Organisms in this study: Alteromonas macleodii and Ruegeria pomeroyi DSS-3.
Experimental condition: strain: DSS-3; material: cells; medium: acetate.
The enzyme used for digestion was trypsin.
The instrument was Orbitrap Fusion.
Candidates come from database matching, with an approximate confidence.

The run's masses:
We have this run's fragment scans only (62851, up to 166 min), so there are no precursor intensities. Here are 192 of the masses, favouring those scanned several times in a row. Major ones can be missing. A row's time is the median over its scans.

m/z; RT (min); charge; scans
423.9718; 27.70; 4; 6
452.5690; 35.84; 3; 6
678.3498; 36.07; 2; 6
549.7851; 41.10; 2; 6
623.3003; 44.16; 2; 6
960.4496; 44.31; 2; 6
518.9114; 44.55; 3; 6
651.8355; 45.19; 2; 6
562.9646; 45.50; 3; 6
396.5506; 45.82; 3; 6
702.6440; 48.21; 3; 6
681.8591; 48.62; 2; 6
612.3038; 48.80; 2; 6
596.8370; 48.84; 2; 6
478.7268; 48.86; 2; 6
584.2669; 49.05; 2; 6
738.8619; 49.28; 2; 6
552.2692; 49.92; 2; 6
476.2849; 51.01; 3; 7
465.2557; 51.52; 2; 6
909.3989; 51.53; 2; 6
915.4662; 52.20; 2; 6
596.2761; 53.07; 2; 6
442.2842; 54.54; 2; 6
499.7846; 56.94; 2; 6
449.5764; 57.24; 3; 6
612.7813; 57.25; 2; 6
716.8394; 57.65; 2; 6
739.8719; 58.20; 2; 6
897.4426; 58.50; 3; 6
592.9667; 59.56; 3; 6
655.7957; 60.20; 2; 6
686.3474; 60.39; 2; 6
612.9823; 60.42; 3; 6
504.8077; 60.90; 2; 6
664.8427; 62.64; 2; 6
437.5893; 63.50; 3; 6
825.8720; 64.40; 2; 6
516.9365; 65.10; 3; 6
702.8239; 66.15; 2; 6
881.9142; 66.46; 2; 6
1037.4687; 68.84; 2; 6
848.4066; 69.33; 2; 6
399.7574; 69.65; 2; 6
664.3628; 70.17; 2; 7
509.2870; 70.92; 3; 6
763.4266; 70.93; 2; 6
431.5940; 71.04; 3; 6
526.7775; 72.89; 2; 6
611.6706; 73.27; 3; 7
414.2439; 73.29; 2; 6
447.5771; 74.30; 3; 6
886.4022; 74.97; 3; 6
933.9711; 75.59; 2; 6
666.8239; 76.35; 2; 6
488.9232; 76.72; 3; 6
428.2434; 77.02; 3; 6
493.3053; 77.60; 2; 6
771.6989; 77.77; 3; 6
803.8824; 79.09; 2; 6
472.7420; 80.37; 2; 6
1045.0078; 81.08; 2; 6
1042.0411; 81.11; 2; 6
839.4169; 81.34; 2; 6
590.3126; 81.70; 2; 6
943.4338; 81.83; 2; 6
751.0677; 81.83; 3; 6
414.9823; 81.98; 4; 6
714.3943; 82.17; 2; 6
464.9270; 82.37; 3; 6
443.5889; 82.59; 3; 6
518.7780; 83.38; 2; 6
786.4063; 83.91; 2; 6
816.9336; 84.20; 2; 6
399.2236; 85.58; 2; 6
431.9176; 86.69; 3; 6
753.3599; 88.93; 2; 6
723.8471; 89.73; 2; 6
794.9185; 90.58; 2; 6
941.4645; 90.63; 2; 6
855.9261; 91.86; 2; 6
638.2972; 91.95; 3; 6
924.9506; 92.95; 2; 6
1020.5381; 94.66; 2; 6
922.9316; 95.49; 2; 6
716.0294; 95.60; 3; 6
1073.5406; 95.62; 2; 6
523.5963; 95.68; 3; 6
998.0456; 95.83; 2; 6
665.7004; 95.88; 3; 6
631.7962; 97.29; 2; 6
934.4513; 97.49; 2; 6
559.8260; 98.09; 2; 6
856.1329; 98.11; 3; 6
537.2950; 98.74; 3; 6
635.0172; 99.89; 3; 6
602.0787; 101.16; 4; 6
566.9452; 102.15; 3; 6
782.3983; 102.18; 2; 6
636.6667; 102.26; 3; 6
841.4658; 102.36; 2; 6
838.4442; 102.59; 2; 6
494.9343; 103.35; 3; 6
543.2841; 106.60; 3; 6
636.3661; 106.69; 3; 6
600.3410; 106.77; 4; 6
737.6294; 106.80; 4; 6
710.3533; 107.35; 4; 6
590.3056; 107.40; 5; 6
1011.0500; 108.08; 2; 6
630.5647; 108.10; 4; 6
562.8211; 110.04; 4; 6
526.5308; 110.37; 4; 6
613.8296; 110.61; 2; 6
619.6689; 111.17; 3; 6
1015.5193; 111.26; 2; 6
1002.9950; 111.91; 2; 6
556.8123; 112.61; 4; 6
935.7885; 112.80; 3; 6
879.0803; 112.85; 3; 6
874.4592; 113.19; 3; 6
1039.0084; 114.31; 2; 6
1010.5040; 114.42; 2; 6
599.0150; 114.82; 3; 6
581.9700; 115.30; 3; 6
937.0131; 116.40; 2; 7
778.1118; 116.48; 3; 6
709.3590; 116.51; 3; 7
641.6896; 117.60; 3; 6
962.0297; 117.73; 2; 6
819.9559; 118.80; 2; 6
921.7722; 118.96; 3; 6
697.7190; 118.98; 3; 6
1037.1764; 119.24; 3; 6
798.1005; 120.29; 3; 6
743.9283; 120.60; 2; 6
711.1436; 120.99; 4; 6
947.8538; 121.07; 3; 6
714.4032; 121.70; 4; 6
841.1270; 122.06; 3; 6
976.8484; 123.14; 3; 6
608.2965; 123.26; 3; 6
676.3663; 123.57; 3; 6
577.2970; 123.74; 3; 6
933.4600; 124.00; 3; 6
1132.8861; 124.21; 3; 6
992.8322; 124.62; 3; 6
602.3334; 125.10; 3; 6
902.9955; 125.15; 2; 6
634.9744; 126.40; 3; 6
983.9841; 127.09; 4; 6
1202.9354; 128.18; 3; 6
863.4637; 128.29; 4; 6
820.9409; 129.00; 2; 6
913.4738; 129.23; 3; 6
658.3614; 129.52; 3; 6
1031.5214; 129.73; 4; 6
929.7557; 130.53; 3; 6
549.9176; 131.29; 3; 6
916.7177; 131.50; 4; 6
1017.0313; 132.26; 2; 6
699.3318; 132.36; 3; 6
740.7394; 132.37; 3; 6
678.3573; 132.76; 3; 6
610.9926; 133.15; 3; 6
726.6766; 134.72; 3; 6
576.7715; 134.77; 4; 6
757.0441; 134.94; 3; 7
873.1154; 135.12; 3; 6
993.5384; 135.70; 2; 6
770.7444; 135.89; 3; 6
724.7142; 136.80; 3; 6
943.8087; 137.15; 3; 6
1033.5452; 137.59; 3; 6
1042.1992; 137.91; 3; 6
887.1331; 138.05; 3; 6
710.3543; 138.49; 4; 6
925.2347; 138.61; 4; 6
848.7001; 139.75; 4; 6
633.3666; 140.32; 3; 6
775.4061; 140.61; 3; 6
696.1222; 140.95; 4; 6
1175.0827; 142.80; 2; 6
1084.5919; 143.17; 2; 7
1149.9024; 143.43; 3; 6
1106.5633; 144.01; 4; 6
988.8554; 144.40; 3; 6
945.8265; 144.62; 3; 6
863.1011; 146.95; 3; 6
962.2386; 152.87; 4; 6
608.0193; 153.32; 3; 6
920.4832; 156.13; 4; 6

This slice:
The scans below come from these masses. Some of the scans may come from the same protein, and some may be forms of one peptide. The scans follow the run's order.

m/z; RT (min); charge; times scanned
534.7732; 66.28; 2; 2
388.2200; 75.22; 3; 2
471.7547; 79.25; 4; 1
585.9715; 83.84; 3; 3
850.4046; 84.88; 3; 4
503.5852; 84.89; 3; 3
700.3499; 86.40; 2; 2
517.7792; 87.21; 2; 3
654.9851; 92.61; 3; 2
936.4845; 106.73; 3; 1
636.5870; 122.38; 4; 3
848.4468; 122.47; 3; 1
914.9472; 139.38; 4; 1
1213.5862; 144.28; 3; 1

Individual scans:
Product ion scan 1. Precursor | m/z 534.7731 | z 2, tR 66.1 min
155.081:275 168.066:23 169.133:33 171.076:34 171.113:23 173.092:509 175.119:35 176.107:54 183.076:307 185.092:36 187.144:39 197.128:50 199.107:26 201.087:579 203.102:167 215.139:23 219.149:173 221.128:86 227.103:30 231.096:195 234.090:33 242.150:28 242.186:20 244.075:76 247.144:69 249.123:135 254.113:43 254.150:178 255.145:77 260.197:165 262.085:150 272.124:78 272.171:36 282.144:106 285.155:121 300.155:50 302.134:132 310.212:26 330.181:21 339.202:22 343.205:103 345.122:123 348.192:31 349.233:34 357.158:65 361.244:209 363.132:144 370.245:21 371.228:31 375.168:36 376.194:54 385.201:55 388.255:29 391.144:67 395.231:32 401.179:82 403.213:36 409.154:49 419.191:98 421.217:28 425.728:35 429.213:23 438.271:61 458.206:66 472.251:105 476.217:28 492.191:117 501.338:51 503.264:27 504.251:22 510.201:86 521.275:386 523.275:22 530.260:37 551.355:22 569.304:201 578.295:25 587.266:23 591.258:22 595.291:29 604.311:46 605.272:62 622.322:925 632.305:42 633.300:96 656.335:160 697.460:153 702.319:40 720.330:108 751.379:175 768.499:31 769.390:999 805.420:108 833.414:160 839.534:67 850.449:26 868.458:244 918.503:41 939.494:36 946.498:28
Leading candidate: EAVFTC[Carbamidomethyl]TIK
Confidence: 0.99
From: Trigger factor (tig, Q5LR43)
Fragment annotation:
260.197	y2 +IK
361.244	y3 +T
521.275	y4 +C[Carbamidomethyl]
622.322	y5 +T
769.390	y6 +F
385.201	y6^2+
868.458	y7 +V
939.494	y8 +A
201.087	b2 +EA
300.155	b3 +V
242.186	y2-H2O
503.264	y4-H2O
504.251	y4-NH3
604.311	y5-H2O
751.379	y6-H2O
376.194	y6-H2O^2+
850.449	y7-H2O
425.728	y7-H2O^2+
183.076	b2-H2O
282.144	b3-H2O
429.213	b4-H2O
530.260	b5-H2O
173.092	a2
171.113	internal AV
187.144	internal TI-CO
197.128	internal TI-H2O
215.139	internal TI
219.149	internal VF-CO
221.128	internal FT-CO
234.090	internal TC[Carbamidomethyl]-CO
244.075	internal TC[Carbamidomethyl]-H2O
247.144	internal VF
249.123	internal FT
262.085	internal TC[Carbamidomethyl]
330.181	internal VFT-H2O
345.122	internal TC[Carbamidomethyl]T-H2O
348.192	internal VFT
357.158	internal C[Carbamidomethyl]TI-H2O
363.132	internal TC[Carbamidomethyl]T
375.168	internal C[Carbamidomethyl]TI
391.144	internal FTC[Carbamidomethyl]-H2O
409.154	internal FTC[Carbamidomethyl]
476.217	internal TC[Carbamidomethyl]TI
510.201	internal FTC[Carbamidomethyl]T

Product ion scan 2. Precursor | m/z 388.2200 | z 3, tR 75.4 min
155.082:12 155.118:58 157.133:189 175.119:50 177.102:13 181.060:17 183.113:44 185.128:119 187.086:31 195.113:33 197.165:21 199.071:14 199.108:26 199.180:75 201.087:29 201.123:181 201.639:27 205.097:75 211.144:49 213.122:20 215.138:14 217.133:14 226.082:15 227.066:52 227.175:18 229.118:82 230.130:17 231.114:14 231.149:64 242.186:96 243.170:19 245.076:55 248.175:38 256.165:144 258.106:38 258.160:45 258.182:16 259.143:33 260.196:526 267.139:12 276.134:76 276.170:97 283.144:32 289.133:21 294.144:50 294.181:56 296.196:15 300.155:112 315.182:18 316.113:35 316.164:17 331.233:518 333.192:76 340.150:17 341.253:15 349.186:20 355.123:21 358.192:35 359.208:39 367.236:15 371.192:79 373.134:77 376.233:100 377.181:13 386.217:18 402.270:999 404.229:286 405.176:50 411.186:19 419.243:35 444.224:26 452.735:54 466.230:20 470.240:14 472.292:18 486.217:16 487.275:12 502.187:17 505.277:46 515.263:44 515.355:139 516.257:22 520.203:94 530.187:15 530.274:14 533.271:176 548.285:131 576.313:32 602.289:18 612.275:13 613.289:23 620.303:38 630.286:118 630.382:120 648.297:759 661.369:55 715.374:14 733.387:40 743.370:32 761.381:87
Leading candidate: KFGAEDLAALK
Confidence: 0.99
From: Trigger factor (tig, Q5LR43)
Fragment annotation:
260.196	y2 +LK
331.233	y3 +A
402.270	y4 +A
201.639	y4^2+
515.355	y5 +L
258.182	y5^2+
630.382	y6 +D
276.170	b2 +KF
333.192	b3 +G
404.229	b4 +A
533.271	b5 +E
267.139	b5^2+
648.297	b6 +D
761.381	b7 +L
242.186	y2-H2O
243.170	y2-NH3
258.160	b2-H2O
259.143	b2-NH3
315.182	b3-H2O
316.164	b3-NH3
386.217	b4-H2O
515.263	b5-H2O
630.286	b6-H2O
743.370	b7-H2O
248.175	a2
376.233	a4
505.277	a5
620.303	a6
733.387	a7
157.133	internal LA-CO
177.102	internal FG-CO
185.128	internal LA
201.087	internal AE
201.123	internal DL-CO
205.097	internal FG
227.066	internal ED-H2O
229.118	internal DL
245.076	internal ED
256.165	internal LAA
258.106	internal GAE
276.134	internal FGA
300.155	internal DLA
316.113	internal AED
371.192	internal DLAA
373.134	internal GAED
405.176	internal FGAE

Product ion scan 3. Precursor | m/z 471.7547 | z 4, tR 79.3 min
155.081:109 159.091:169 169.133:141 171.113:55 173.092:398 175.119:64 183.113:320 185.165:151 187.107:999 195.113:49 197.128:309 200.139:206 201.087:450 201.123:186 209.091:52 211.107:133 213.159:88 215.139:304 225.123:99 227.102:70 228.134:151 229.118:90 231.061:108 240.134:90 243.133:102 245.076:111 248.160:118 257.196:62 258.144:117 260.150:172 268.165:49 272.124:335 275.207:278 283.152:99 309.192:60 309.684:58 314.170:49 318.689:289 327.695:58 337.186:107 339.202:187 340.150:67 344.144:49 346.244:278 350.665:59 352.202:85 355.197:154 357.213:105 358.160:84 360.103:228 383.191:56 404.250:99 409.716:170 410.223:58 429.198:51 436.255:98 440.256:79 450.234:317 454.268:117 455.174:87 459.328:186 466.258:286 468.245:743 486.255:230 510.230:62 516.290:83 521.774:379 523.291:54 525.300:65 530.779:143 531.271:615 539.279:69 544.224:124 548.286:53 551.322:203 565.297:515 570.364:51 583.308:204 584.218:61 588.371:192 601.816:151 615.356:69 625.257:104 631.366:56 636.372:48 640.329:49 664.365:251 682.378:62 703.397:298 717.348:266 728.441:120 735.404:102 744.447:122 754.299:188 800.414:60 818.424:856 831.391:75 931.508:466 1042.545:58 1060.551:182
Leading candidate: EVKEPVAAEIDDELAKK
Confidence: 0.99
From: Trigger factor (tig, Q5LR43)
Fragment annotation:
275.207	y2 +KK
346.244	y3 +A
459.328	y4 +L
588.371	y5 +E
703.397	y6 +D
352.202	y6^2+
818.424	y7 +D
409.716	y7^2+
931.508	y8 +I
466.258	y8^2+
1060.551	y9 +E
530.779	y9^2+
601.816	y11^2+ +AA
229.118	b2 +EV
357.213	b3 +K
486.255	b4 +E
583.308	b5 +P
682.378	b6 +V
257.196	y2-H2O
570.364	y5-H2O
800.414	y7-H2O
1042.545	y9-H2O
521.774	y9-H2O^2+
211.107	b2-H2O
339.202	b3-H2O
468.245	b4-H2O
565.297	b5-H2O
283.152	b5-H2O^2+
664.365	b6-H2O
735.404	b7-H2O
201.123	a2
169.133	internal PV-CO
171.113	internal VA
173.092	internal AE-CO
197.128	internal PV
200.139	internal AK
201.087	internal AE
209.091	internal EP-H2O
215.139	internal EI-CO
225.123	internal EI-H2O
227.102	internal EP
231.061	internal DD
240.134	internal KE-H2O
243.133	internal EI
245.076	internal DE
258.144	internal KE
268.165	internal PVA
272.124	internal AAE
314.170	internal AEI
337.186	internal KEP-H2O
340.150	internal EID-H2O
344.144	internal IDD
355.197	internal KEP
358.160	internal EID
360.103	internal DDE
429.198	internal AEID
454.268	internal VKEP

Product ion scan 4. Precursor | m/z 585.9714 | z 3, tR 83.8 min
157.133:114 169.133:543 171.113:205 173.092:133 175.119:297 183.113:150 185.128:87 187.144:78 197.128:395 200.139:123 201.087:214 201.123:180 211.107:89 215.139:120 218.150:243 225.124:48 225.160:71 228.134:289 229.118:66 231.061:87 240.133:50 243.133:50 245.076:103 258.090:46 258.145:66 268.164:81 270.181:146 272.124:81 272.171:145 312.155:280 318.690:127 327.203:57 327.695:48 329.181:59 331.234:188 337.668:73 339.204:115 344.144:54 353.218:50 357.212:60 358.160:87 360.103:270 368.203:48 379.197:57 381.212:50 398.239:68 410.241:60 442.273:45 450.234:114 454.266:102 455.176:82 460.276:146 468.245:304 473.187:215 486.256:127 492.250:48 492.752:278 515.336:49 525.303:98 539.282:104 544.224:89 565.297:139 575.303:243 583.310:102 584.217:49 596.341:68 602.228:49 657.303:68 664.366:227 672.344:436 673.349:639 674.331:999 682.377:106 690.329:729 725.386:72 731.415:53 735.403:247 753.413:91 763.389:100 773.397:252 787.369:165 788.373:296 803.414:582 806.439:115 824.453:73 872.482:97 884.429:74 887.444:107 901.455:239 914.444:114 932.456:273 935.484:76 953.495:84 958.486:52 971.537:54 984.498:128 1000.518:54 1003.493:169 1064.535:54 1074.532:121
Against scan 3, the neutral mass is about 128.10 Da lighter. Shared peaks include scan 3's b2, b3, b4, b5 and b6. Shifted by that mass: scan 3's y3 to 218.150 (y2 here), y4 to 331.234 (y3 here), y5 to 460.276 (y4 here), y6 to 575.303 (y5 here), y7 to 690.329 (y6 here).
Leading candidate: EVKEPVAAEIDDELAK
Confidence: 0.99
From: Trigger factor (tig, Q5LR43)
Fragment annotation:
218.150	y2 +AK
331.234	y3 +L
460.276	y4 +E
575.303	y5 +D
690.329	y6 +D
803.414	y7 +I
932.456	y8 +E
1003.493	y9 +A
1074.532	y10 +A
229.118	b2 +EV
357.212	b3 +K
486.256	b4 +E
583.310	b5 +P
682.377	b6 +V
753.413	b7 +A
824.453	b8 +A
953.495	b9 +E
200.139	y2-H2O
914.444	y8-H2O
211.107	b2-H2O
339.204	b3-H2O
468.245	b4-H2O
565.297	b5-H2O
664.366	b6-H2O
735.403	b7-H2O
368.203	b7-H2O^2+
806.439	b8-H2O
935.484	b9-H2O
201.123	a2
268.164	internal PVA
272.124	internal AAE
344.144	internal IDD
358.160	internal EID
360.103	internal DDE
454.266	internal VKEP
473.187	internal EIDD

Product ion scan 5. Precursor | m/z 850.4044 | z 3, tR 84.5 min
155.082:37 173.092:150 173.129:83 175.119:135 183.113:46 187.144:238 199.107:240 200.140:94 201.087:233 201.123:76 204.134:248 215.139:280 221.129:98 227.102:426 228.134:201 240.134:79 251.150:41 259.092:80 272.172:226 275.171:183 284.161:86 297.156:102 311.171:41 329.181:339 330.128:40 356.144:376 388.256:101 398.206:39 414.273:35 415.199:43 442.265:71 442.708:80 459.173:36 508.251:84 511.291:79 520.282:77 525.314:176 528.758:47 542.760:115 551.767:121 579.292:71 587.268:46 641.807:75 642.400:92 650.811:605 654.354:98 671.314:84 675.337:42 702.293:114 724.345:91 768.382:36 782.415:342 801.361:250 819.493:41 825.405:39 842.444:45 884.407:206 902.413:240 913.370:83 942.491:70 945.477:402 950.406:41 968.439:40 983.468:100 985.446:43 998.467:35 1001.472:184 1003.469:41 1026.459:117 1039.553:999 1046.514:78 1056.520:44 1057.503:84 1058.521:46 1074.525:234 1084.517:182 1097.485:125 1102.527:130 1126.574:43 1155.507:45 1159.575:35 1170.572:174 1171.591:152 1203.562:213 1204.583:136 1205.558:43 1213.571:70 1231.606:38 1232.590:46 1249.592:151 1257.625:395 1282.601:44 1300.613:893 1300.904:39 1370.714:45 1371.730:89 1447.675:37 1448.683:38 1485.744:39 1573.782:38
Leading candidate: AEEEKDVTVTFPEEYGAEHLAGK
Confidence: 0.99
From: Trigger factor (tig, Q5LR43)
Fragment annotation:
204.134	y2 +GK
275.171	y3 +A
388.256	y4 +L
525.314	y5 +H
654.354	y6 +E
782.415	y8 +GA
945.477	y9 +Y
1074.525	y10 +E
1203.562	y11 +E
1300.613	y12 +P
650.811	y12^2+
1447.675	y13 +F
724.345	y13^2+
201.087	b2 +AE
330.128	b3 +E
459.173	b4 +E
587.268	b5 +K
702.293	b6 +D
801.361	b7 +V
902.413	b8 +T
1001.472	b9 +V
1102.527	b10 +T
551.767	b10^2+
1249.592	b11 +F
884.407	b15^2+
1056.520	y10-H2O
1057.503	y10-NH3
528.758	y10-H2O^2+
1282.601	y12-H2O
641.807	y12-H2O^2+
442.708	b8-H2O^2+
983.468	b9-H2O
1084.517	b10-H2O
542.760	b10-H2O^2+
173.092	a2
173.129	internal VT-CO
183.113	internal VT-H2O
199.107	internal PE-CO
201.123	internal VT
227.102	internal PE
251.150	internal HL
259.092	internal EE
356.144	internal PEE
1448.683	y13 isotope
Apparently also in the isolation window: TLNLSMPGQDELKPR, charge 2, m/z 849.94; its peaks: y1 175.119, b2 215.139, y2 272.172, b3 329.181, b4 442.265, y9 1039.553, y11 1257.625, y12 1370.714

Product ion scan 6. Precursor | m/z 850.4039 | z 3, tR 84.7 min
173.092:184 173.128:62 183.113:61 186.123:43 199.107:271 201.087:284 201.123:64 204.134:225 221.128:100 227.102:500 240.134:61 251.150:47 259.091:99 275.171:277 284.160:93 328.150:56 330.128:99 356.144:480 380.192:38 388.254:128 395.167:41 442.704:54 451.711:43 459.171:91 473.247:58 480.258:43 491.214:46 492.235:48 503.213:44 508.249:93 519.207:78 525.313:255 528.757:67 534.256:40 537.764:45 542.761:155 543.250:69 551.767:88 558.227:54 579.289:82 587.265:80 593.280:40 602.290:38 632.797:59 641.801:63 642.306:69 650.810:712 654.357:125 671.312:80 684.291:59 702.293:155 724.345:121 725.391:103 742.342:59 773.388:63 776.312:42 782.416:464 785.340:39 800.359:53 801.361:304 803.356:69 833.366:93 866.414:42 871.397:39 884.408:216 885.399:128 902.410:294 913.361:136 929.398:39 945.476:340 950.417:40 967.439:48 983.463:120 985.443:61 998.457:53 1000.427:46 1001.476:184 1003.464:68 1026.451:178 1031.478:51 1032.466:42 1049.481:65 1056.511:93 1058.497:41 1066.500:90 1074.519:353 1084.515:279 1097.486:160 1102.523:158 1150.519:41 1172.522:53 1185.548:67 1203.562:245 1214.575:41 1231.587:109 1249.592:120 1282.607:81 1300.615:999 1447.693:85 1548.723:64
The same precursor as scan 5 and at about the same time. Recurring here: that scan's y8, y9, y10, y11, y12, y12^2+, y13 and y13^2+.
Leading candidate: AEEEKDVTVTFPEEYGAEHLAGK
Confidence: 0.99
From: Trigger factor (tig, Q5LR43)
Fragment annotation:
204.134	y2 +GK
275.171	y3 +A
388.254	y4 +L
525.313	y5 +H
654.357	y6 +E
725.391	y7 +A
782.416	y8 +G
945.476	y9 +Y
473.247	y9^2+
1074.519	y10 +E
537.764	y10^2+
1203.562	y11 +E
602.290	y11^2+
1300.615	y12 +P
650.810	y12^2+
1447.693	y13 +F
724.345	y13^2+
1548.723	y14 +T
201.087	b2 +AE
330.128	b3 +E
459.171	b4 +E
587.265	b5 +K
702.293	b6 +D
801.361	b7 +V
902.410	b8 +T
451.711	b8^2+
1001.476	b9 +V
1102.523	b10 +T
551.767	b10^2+
1249.592	b11 +F
884.408	b15^2+
186.123	y2-H2O
1056.511	y10-H2O
528.757	y10-H2O^2+
1185.548	y11-H2O
593.280	y11-H2O^2+
1282.607	y12-H2O
641.801	y12-H2O^2+
866.414	y16-NH3^2+
442.704	b8-H2O^2+
983.463	b9-H2O
492.235	b9-H2O^2+
1084.515	b10-H2O
542.761	b10-H2O^2+
543.250	b10-NH3^2+
1231.587	b11-H2O
173.092	a2
173.128	internal VT-CO
183.113	internal VT-H2O
199.107	internal PE-CO
201.123	internal VT
227.102	internal PE
251.150	internal HL
259.091	internal EE
356.144	internal PEE
380.192	internal EHL
395.167	internal GAEH
503.213	internal FPEE
519.207	internal PEEY
642.306	y12-H2O^2+ isotope

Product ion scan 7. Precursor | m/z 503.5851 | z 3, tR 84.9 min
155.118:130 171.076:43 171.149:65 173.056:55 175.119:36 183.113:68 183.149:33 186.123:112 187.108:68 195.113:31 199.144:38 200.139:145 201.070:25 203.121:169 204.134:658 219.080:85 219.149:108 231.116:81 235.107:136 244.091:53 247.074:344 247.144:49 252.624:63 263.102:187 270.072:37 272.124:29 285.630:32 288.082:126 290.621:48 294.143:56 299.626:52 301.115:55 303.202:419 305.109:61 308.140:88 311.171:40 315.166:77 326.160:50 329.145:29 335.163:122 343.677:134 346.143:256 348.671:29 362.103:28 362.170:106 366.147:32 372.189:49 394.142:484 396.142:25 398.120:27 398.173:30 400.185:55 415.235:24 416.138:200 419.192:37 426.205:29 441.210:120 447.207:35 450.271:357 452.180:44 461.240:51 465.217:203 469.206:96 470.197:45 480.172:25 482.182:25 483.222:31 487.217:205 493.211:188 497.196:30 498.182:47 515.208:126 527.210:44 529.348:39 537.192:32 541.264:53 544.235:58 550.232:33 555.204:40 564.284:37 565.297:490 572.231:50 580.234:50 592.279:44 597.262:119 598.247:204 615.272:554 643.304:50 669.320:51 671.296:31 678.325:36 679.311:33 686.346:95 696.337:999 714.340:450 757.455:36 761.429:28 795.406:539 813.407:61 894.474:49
Leading candidate: AKDGDQVVMDFVGK
Confidence: 0.99
From: Trigger factor (tig, Q5LR43)
Fragment annotation:
204.134	y2 +GK
303.202	y3 +V
450.271	y4 +F
565.297	y5 +D
696.337	y6 +M
348.671	y6^2+
795.406	y7 +V
894.474	y8 +V
200.139	b2 +AK
315.166	b3 +D
372.189	b4 +G
487.217	b5 +D
615.272	b6 +Q
308.140	b6^2+
714.340	b7 +V
813.407	b8 +V
186.123	y2-H2O
187.108	y2-NH3
678.325	y6-H2O
679.311	y6-NH3
183.113	b2-NH3
469.206	b5-H2O
235.107	b5-H2O^2+
597.262	b6-H2O
598.247	b6-NH3
299.626	b6-NH3^2+
686.346	a7
171.149	internal VV-CO
173.056	internal DG
199.144	internal VV
203.121	internal VM-CO
219.080	internal MD-CO
219.149	internal FV-CO
231.116	internal VM
244.091	internal DQ
247.074	internal MD
247.144	internal FV
263.102	internal DF
288.082	internal DGD
301.115	internal GDQ
346.143	internal VMD
362.170	internal DFV
394.142	internal MDF
400.185	internal GDQV
416.138	internal DGDQ
419.192	internal DFVG
493.211	internal VMDF

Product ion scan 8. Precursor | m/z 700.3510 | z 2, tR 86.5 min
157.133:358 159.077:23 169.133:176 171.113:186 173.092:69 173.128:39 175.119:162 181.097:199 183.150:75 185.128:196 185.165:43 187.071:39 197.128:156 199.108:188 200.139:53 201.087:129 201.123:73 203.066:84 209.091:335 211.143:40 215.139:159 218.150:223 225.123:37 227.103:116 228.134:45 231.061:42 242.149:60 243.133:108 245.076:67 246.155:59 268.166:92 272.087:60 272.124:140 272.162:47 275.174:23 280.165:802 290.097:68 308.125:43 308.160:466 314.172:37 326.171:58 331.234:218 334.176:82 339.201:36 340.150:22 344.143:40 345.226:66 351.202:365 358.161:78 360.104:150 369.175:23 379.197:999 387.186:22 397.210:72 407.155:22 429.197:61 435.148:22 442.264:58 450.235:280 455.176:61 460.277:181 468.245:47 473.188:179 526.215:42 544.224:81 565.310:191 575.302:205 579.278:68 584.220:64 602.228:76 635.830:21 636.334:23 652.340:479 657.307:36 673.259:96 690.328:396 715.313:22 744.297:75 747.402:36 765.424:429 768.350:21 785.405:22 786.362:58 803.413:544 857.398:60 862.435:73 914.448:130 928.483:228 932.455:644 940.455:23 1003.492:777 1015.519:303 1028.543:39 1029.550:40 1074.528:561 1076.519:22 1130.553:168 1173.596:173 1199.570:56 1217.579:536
Relative to scan 4, the neutral mass is about 356.20 Da lighter. Recurring here: scan 4's y3, y4, y5, y6, y7, y8, y9 and y10. Shifted by that mass: scan 4's b5 to 227.103 (b2 here), b6 to 326.171 (b3 here), b7 to 397.210 (b4 here), b8 to 468.245 (b5 here).
Leading candidate: EPVAAEIDDELAK
Confidence: 0.99
From: Trigger factor (tig, Q5LR43)
Fragment annotation:
218.150	y2 +AK
331.234	y3 +L
460.277	y4 +E
575.302	y5 +D
690.328	y6 +D
803.413	y7 +I
932.455	y8 +E
1003.492	y9 +A
1074.528	y10 +A
1173.596	y11 +V
635.830	y12^2+ +P
227.103	b2 +EP
326.171	b3 +V
397.210	b4 +A
468.245	b5 +A
200.139	y2-H2O
201.123	y2-NH3
442.264	y4-H2O
785.405	y7-H2O
914.448	y8-H2O
209.091	b2-H2O
308.160	b3-H2O
379.197	b4-H2O
450.235	b5-H2O
579.278	b6-H2O
199.108	a2
157.133	internal LA-CO
169.133	internal PV-CO
171.113	internal VA
173.092	internal AE-CO
185.128	internal LA
197.128	internal PV
201.087	internal AE
203.066	internal DD-CO
215.139	internal EI-CO
225.123	internal EI-H2O
231.061	internal DD
242.149	internal VAA
243.133	internal EI
245.076	internal DE
268.166	internal PVA
272.124	internal AAE
314.172	internal AEI
339.201	internal PVAA
340.150	internal EID-H2O
344.143	internal IDD
358.161	internal EID
360.104	internal DDE
429.197	internal AEID
473.188	internal EIDD
636.334	y12^2+ isotope

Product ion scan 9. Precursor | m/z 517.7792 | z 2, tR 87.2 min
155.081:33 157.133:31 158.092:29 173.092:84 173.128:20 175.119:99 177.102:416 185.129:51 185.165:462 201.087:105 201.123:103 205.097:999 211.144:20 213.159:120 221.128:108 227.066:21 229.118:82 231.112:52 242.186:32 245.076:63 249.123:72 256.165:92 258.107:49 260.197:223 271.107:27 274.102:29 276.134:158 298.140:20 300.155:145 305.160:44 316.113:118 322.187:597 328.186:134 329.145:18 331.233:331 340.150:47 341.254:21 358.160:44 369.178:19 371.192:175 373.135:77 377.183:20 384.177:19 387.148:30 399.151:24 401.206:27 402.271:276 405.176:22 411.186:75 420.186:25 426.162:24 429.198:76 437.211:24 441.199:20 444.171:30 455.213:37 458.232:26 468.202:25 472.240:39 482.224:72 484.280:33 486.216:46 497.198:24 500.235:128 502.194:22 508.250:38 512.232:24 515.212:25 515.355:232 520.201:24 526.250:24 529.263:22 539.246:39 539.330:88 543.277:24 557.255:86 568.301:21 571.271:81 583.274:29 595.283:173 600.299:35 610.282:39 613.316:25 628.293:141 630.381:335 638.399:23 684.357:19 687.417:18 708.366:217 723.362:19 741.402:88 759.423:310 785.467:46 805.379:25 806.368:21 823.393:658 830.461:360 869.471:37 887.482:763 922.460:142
Against scan 2, the neutral mass is about 128.09 Da lighter. Recurring here: scan 2's y2, y3, y4, y5 and y6. Moved by the same mass: scan 2's b3 to 205.097 (b2 here), b4 to 276.134 (b3 here), b5 to 405.176 (b4 here), b6 to 520.201 (b5 here).
Leading candidate: FGAEDLAALK
Confidence: 0.99
From: Trigger factor (tig, Q5LR43)
Fragment annotation:
260.197	y2 +LK
331.233	y3 +A
402.271	y4 +A
515.355	y5 +L
630.381	y6 +D
759.423	y7 +E
830.461	y8 +A
887.482	y9 +G
205.097	b2 +FG
276.134	b3 +A
405.176	b4 +E
520.201	b5 +D
242.186	y2-H2O
869.471	y9-H2O
502.194	b5-H2O
177.102	a2
377.183	a4
157.133	internal LA-CO
173.092	internal AE-CO
185.129	internal LA
201.087	internal AE
201.123	internal DL-CO
227.066	internal ED-H2O
229.118	internal DL
245.076	internal ED
256.165	internal LAA
258.107	internal GAE
300.155	internal DLA
316.113	internal AED
340.150	internal EDL-H2O
358.160	internal EDL
371.192	internal DLAA
373.135	internal GAED
429.198	internal AEDL

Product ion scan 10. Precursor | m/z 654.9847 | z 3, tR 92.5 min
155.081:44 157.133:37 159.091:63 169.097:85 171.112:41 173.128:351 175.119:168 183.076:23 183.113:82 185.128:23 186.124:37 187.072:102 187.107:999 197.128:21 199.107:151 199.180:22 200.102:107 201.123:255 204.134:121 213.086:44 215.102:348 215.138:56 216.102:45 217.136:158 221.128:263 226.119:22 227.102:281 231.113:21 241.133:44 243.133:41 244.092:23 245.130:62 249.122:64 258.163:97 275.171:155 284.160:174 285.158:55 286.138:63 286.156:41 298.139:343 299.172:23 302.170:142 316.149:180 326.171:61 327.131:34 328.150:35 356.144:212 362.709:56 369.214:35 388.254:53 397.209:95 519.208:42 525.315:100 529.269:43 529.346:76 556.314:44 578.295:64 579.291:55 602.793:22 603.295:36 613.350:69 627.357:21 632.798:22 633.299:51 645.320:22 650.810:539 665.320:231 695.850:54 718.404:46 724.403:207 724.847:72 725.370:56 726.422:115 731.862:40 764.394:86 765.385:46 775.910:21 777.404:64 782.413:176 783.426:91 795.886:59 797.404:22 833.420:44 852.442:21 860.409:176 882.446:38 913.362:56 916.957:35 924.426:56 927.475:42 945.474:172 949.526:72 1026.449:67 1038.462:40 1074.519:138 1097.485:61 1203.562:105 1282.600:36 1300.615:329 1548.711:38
Relative to scan 6, this peptide measures about 586.26 Da lighter. Shared peaks include that scan's y4, y5, y8, y9, y10, y11, y12 and y12^2+. Shifted by that mass: that scan's b7 to 215.102 (b2 here), b8 to 316.149 (b3 here).
Leading candidate: DVTVTFPEEYGAEHLAGK
Confidence: 0.99
From: Trigger factor (tig, Q5LR43)
Fragment annotation:
204.134	y2 +GK
275.171	y3 +A
388.254	y4 +L
525.315	y5 +H
782.413	y8 +GAE
945.474	y9 +Y
1074.519	y10 +E
1203.562	y11 +E
1300.615	y12 +P
650.810	y12^2+
215.102	b2 +DV
316.149	b3 +T
186.124	y2-H2O
765.385	y8-NH3
1282.600	y12-H2O
298.139	b3-H2O
397.209	b4-H2O
645.320	b6-H2O
187.107	a2
157.133	internal LA-CO
173.128	internal VT-CO
183.113	internal VT-H2O
185.128	internal LA
199.107	internal PE-CO
201.123	internal VT
221.128	internal TF-CO
227.102	internal PE
231.113	internal TF-H2O
245.130	internal FP
249.122	internal TF
284.160	internal TVT-H2O
302.170	internal TVT
356.144	internal PEE
519.208	internal PEEY

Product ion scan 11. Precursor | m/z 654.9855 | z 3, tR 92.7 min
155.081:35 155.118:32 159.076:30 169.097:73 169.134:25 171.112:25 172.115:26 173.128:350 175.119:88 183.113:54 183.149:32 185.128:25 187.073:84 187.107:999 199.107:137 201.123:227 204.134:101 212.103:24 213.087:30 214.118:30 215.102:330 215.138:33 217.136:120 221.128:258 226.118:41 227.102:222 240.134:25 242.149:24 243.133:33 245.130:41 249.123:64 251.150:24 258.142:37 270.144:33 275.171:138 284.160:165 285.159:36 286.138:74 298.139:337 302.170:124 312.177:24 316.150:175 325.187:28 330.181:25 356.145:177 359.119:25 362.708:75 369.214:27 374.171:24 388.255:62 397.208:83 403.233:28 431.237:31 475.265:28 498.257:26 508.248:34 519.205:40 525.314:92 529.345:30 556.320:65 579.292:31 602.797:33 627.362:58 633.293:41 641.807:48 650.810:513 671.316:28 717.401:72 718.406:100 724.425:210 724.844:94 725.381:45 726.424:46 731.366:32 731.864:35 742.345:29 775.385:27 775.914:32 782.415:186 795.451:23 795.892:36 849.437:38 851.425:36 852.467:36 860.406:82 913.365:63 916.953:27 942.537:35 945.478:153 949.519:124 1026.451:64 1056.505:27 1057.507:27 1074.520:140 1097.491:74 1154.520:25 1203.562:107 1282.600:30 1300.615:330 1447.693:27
The same precursor as scan 10 and at about the same time. Recurring here: scan 10's y4, y5, y8, y9, y10, y11, y12 and y12^2+.
Leading candidate: DVTVTFPEEYGAEHLAGK
Confidence: 0.99
From: Trigger factor (tig, Q5LR43)
Fragment annotation:
204.134	y2 +GK
275.171	y3 +A
388.255	y4 +L
525.314	y5 +H
782.415	y8 +GAE
945.478	y9 +Y
1074.520	y10 +E
1203.562	y11 +E
1300.615	y12 +P
650.810	y12^2+
1447.693	y13 +F
215.102	b2 +DV
316.150	b3 +T
258.142	y3-NH3
1056.505	y10-H2O
1282.600	y12-H2O
641.807	y12-H2O^2+
298.139	b3-H2O
397.208	b4-H2O
498.257	b5-H2O
187.107	a2
173.128	internal VT-CO
183.113	internal VT-H2O
185.128	internal LA
199.107	internal PE-CO
201.123	internal VT
221.128	internal TF-CO
227.102	internal PE
242.149	internal LAG
245.130	internal FP
249.123	internal TF
251.150	internal HL
284.160	internal TVT-H2O
302.170	internal TVT
356.145	internal PEE
374.171	internal FPE
519.205	internal PEEY
1057.507	y10-H2O isotope

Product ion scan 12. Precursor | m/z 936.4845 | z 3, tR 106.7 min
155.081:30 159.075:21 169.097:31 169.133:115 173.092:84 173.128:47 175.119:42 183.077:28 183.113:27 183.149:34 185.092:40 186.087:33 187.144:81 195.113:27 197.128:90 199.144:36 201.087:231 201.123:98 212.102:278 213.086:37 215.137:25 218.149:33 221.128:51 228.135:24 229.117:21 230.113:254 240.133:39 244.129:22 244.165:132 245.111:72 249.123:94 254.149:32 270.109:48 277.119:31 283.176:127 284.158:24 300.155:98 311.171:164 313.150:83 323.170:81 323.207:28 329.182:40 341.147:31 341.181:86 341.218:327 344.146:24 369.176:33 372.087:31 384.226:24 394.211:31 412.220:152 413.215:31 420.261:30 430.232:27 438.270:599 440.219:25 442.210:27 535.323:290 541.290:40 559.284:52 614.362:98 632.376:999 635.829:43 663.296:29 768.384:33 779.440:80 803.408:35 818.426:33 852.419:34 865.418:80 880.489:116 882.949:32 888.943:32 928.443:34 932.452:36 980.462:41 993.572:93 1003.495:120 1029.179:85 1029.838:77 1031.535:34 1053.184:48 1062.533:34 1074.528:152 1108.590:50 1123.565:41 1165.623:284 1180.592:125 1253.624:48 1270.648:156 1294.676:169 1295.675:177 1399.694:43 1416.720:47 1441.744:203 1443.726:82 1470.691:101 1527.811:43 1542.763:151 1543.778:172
Leading candidate: EAVFTC[Carbamidomethyl]TIKEVKEPVAAEIDDELAK with an M+2 precursor
Confidence: 0.90
From: Trigger factor (tig, Q5LR43)
Fragment annotation:
218.149	y2 +AK
803.408	y7
932.452	y8 +E
1003.495	y9 +A
1074.528	y10 +A
1270.648	y12 +PV
635.829	y12^2+
1399.694	y13 +E
1527.811	y14 +K
1253.624	y22^2+
201.087	b2 +EA
300.155	b3 +V
768.384	b13^2+
201.123	y2-NH3
1294.676	y23-NH3^2+
183.077	b2-H2O
173.092	a2

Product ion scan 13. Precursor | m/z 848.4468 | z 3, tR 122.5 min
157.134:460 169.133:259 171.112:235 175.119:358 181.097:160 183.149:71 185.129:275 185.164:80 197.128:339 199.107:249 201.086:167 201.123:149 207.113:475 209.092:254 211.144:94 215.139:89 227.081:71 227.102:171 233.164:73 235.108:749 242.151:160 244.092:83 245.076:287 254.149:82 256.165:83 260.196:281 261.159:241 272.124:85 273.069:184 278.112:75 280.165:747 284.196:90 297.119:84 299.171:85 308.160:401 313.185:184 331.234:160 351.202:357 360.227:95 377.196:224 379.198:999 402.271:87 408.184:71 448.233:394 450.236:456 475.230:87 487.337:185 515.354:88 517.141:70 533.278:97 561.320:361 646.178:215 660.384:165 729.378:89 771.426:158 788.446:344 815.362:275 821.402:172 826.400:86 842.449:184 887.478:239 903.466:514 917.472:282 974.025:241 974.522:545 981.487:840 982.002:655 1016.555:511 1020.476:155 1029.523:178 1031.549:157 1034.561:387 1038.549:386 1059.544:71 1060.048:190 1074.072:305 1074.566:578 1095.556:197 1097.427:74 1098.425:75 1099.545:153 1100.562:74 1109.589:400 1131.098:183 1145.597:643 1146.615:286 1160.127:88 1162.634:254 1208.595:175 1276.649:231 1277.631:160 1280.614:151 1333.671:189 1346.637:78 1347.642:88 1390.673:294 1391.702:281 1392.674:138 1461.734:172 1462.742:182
Relative to scan 2, this peptide measures about 1380.68 Da heavier. The peaks in common include scan 2's y2, y3, y4 and y5.
Leading candidate: EPVAAEIDDELAKKFGAEDLAALK
Confidence: 0.99
From: Trigger factor (tig, Q5LR43)
Fragment annotation:
260.196	y2 +LK
331.234	y3 +A
402.271	y4 +A
515.354	y5 +L
887.478	y9
1034.561	y10 +F
1162.634	y11 +K
917.472	y17^2+
974.025	y18^2+ +I
1038.549	y19^2+ +E
1074.072	y20^2+ +A
1109.589	y21^2+ +A
227.102	b2 +EP
1016.555	y10-H2O
1029.523	y19-H2O^2+
1100.562	y21-H2O^2+
209.092	b2-H2O
308.160	b3-H2O
379.198	b4-H2O
450.236	b5-H2O
199.107	a2
842.449	prec-H2O^3+
242.151	internal VAA
256.165	internal LAA
272.124	internal AAE
974.522	y18^2+ isotope
1074.566	y20^2+ isotope
Apparently also in the isolation window: YAAGGMELDQVIAAMR, charge 2, m/z 848.41; its peaks: y1 175.119, b2 235.108, y3 377.196, y4 448.233, y5 561.320, y6 660.384, y7 788.446, y8 903.466, y10 1145.597, b14 1390.673

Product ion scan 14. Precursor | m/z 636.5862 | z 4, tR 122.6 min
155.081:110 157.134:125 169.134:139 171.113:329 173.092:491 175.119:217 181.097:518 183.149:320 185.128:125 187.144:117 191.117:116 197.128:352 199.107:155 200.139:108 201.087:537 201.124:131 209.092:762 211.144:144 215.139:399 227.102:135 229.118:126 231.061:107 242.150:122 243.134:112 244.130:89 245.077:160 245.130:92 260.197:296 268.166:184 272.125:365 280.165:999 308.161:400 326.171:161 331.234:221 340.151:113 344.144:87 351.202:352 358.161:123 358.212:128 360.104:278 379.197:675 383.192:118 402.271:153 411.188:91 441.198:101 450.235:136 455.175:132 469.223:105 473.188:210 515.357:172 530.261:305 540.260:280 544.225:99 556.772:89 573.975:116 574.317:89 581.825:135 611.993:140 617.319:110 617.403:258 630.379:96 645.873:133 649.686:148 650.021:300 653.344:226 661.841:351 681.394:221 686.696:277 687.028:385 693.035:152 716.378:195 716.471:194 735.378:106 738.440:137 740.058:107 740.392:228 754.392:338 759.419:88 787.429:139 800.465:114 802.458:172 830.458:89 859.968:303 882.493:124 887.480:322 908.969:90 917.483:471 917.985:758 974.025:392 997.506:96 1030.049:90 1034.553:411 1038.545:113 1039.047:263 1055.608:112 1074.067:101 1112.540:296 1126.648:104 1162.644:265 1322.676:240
Same neutral mass as scan 13, at another charge and at about the same time. Shared peaks include that scan's y5, y9, y10, y11, y17^2+, y18^2+, y19^2+ and y20^2+.
Leading candidate: EPVAAEIDDELAKKFGAEDLAALK
Confidence: 0.99
From: Trigger factor (tig, Q5LR43)
Fragment annotation:
260.197	y2 +LK
331.234	y3 +A
402.271	y4 +A
515.357	y5 +L
630.379	y6 +D
759.419	y7 +E
830.458	y8 +A
887.480	y9 +G
1034.553	y10 +F
1162.644	y11 +K
581.825	y11^2+
645.873	y12^2+ +K
681.394	y13^2+ +A
802.458	y15^2+ +EL
859.968	y16^2+ +D
917.483	y17^2+ +D
611.993	y17^3+
974.025	y18^2+ +I
649.686	y18^3+
1038.545	y19^2+ +E
1074.067	y20^2+ +A
716.378	y20^3+
740.058	y21^3+ +A
227.102	b2 +EP
326.171	b3 +V
908.969	y17-NH3^2+
209.092	b2-H2O
308.161	b3-H2O
379.197	b4-H2O
450.235	b5-H2O
199.107	a2
242.150	internal VAA
268.166	internal PVA
272.125	internal AAE
340.151	internal EID-H2O
344.144	internal IDD
358.161	internal EID
360.104	internal DDE
473.188	internal EIDD
650.021	y18^3+ isotope
740.392	y21^3+ isotope
917.985	y17^2+ isotope
1039.047	y19^2+ isotope

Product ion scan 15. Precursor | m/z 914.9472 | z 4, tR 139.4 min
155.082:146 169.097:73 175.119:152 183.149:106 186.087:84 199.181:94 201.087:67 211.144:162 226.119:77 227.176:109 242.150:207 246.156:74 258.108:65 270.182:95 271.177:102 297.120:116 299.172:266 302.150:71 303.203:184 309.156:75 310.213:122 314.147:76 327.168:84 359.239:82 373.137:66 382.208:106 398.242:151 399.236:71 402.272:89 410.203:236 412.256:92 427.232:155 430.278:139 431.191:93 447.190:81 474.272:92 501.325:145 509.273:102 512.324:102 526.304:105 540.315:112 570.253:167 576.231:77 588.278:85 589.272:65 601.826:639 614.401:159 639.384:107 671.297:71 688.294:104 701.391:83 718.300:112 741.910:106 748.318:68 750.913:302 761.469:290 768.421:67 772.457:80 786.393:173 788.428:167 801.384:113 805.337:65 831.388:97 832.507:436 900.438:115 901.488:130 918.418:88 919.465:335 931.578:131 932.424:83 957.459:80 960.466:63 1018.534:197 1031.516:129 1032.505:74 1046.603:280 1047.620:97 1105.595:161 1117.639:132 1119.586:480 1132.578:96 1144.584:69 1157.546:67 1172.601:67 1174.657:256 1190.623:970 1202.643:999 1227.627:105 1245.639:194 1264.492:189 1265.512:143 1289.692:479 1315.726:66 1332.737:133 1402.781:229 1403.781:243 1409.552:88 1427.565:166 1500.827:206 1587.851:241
Leading candidate: VDGEAFEGGSAEDYPLVLGSNSFIPGFEEQLVGVK
Confidence: 0.90
From: Trigger factor (tig, Q5LR43)
Fragment annotation:
303.203	y3 +GVK
402.272	y4 +V
772.457	y7 +EQL
1105.595	y10 +GFE
1202.643	y11 +P
601.826	y11^2+
1315.726	y12 +I
748.318	b7
805.337	b8 +G
1264.492	b13
1427.565	b14 +Y
1409.552	b14-H2O
Apparently also in the isolation window: LLSPGYEEAALTPAGTGADVAFLAALAR, charge 3, m/z 915.82; its peaks: y1 175.119, b2 227.176, y2 246.156, y3 359.239, y4 430.278, y6 614.401, y7 761.469, y8 832.507, y9 931.578, b9 960.466, y10 1046.603, y11 1117.639, b11 1144.584, y12 1174.657, b12 1245.639, y14 1332.737, y16 1500.827

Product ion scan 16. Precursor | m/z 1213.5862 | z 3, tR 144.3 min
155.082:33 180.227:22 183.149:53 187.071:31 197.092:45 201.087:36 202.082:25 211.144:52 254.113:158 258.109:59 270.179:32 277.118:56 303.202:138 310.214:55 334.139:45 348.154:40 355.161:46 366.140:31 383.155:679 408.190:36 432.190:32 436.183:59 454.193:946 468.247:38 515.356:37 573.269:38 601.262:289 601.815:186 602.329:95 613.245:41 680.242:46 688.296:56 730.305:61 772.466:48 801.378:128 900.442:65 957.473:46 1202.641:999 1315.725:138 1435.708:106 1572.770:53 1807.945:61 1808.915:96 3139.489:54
Leading candidate: VD[Dehydrated]GEAFEGGSAEDYPLVLGSNSFIPGFEEQLVGVK
Confidence: 0.40
From: Trigger factor (tig, Q5LR43), if the peptide is right
Fragment annotation:
303.202	y3 +GVK
515.356	y5 +LV
1202.641	y11
1315.725	y12 +I
197.092	b2 +VD[Dehydrated]
254.113	b3 +G
383.155	b4 +E
454.193	b5 +A
601.262	b6 +F
730.305	b7 +E
436.183	b5-H2O
355.161	a4
573.269	a6
155.082	internal PG
183.149	internal PL-CO
187.071	internal GE
201.087	internal EA
202.082	internal SN
211.144	internal PL
258.109	internal EQ
270.179	internal VLG
277.118	internal FE
310.214	internal PLV
334.139	internal FEG
348.154	internal EAF
688.296	internal PGFEEQ

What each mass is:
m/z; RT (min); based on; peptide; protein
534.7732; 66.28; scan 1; EAVFTC[Carbamidomethyl]TIK; tig
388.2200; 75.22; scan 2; KFGAEDLAALK; tig
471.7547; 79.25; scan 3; EVKEPVAAEIDDELAKK; tig
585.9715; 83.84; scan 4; EVKEPVAAEIDDELAK; tig
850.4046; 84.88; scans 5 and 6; AEEEKDVTVTFPEEYGAEHLAGK; tig
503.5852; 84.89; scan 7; AKDGDQVVMDFVGK; tig
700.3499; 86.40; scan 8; EPVAAEIDDELAK; tig
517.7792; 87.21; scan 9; FGAEDLAALK; tig
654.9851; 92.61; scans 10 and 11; DVTVTFPEEYGAEHLAGK; tig
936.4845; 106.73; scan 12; EAVFTC[Carbamidomethyl]TIKEVKEPVAAEIDDELAK with an M+2 precursor; tig
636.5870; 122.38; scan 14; EPVAAEIDDELAKKFGAEDLAALK; tig
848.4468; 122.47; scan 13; EPVAAEIDDELAKKFGAEDLAALK; tig
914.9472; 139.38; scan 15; VDGEAFEGGSAEDYPLVLGSNSFIPGFEEQLVGVK; tig
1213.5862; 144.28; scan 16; VD[Dehydrated]GEAFEGGSAEDYPLVLGSNSFIPGFEEQLVGVK (only a guess); tig, if the peptide is right

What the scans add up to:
- Scans 1, 2, 3, 4, 5, 6, 7, 8, 9, 10, 11, 12, 13, 14 and 15: 12 peptides of Trigger factor (tig, Q5LR43). These scans cover residues 162-269 of its 443 residues. Scan 16 may belong here too.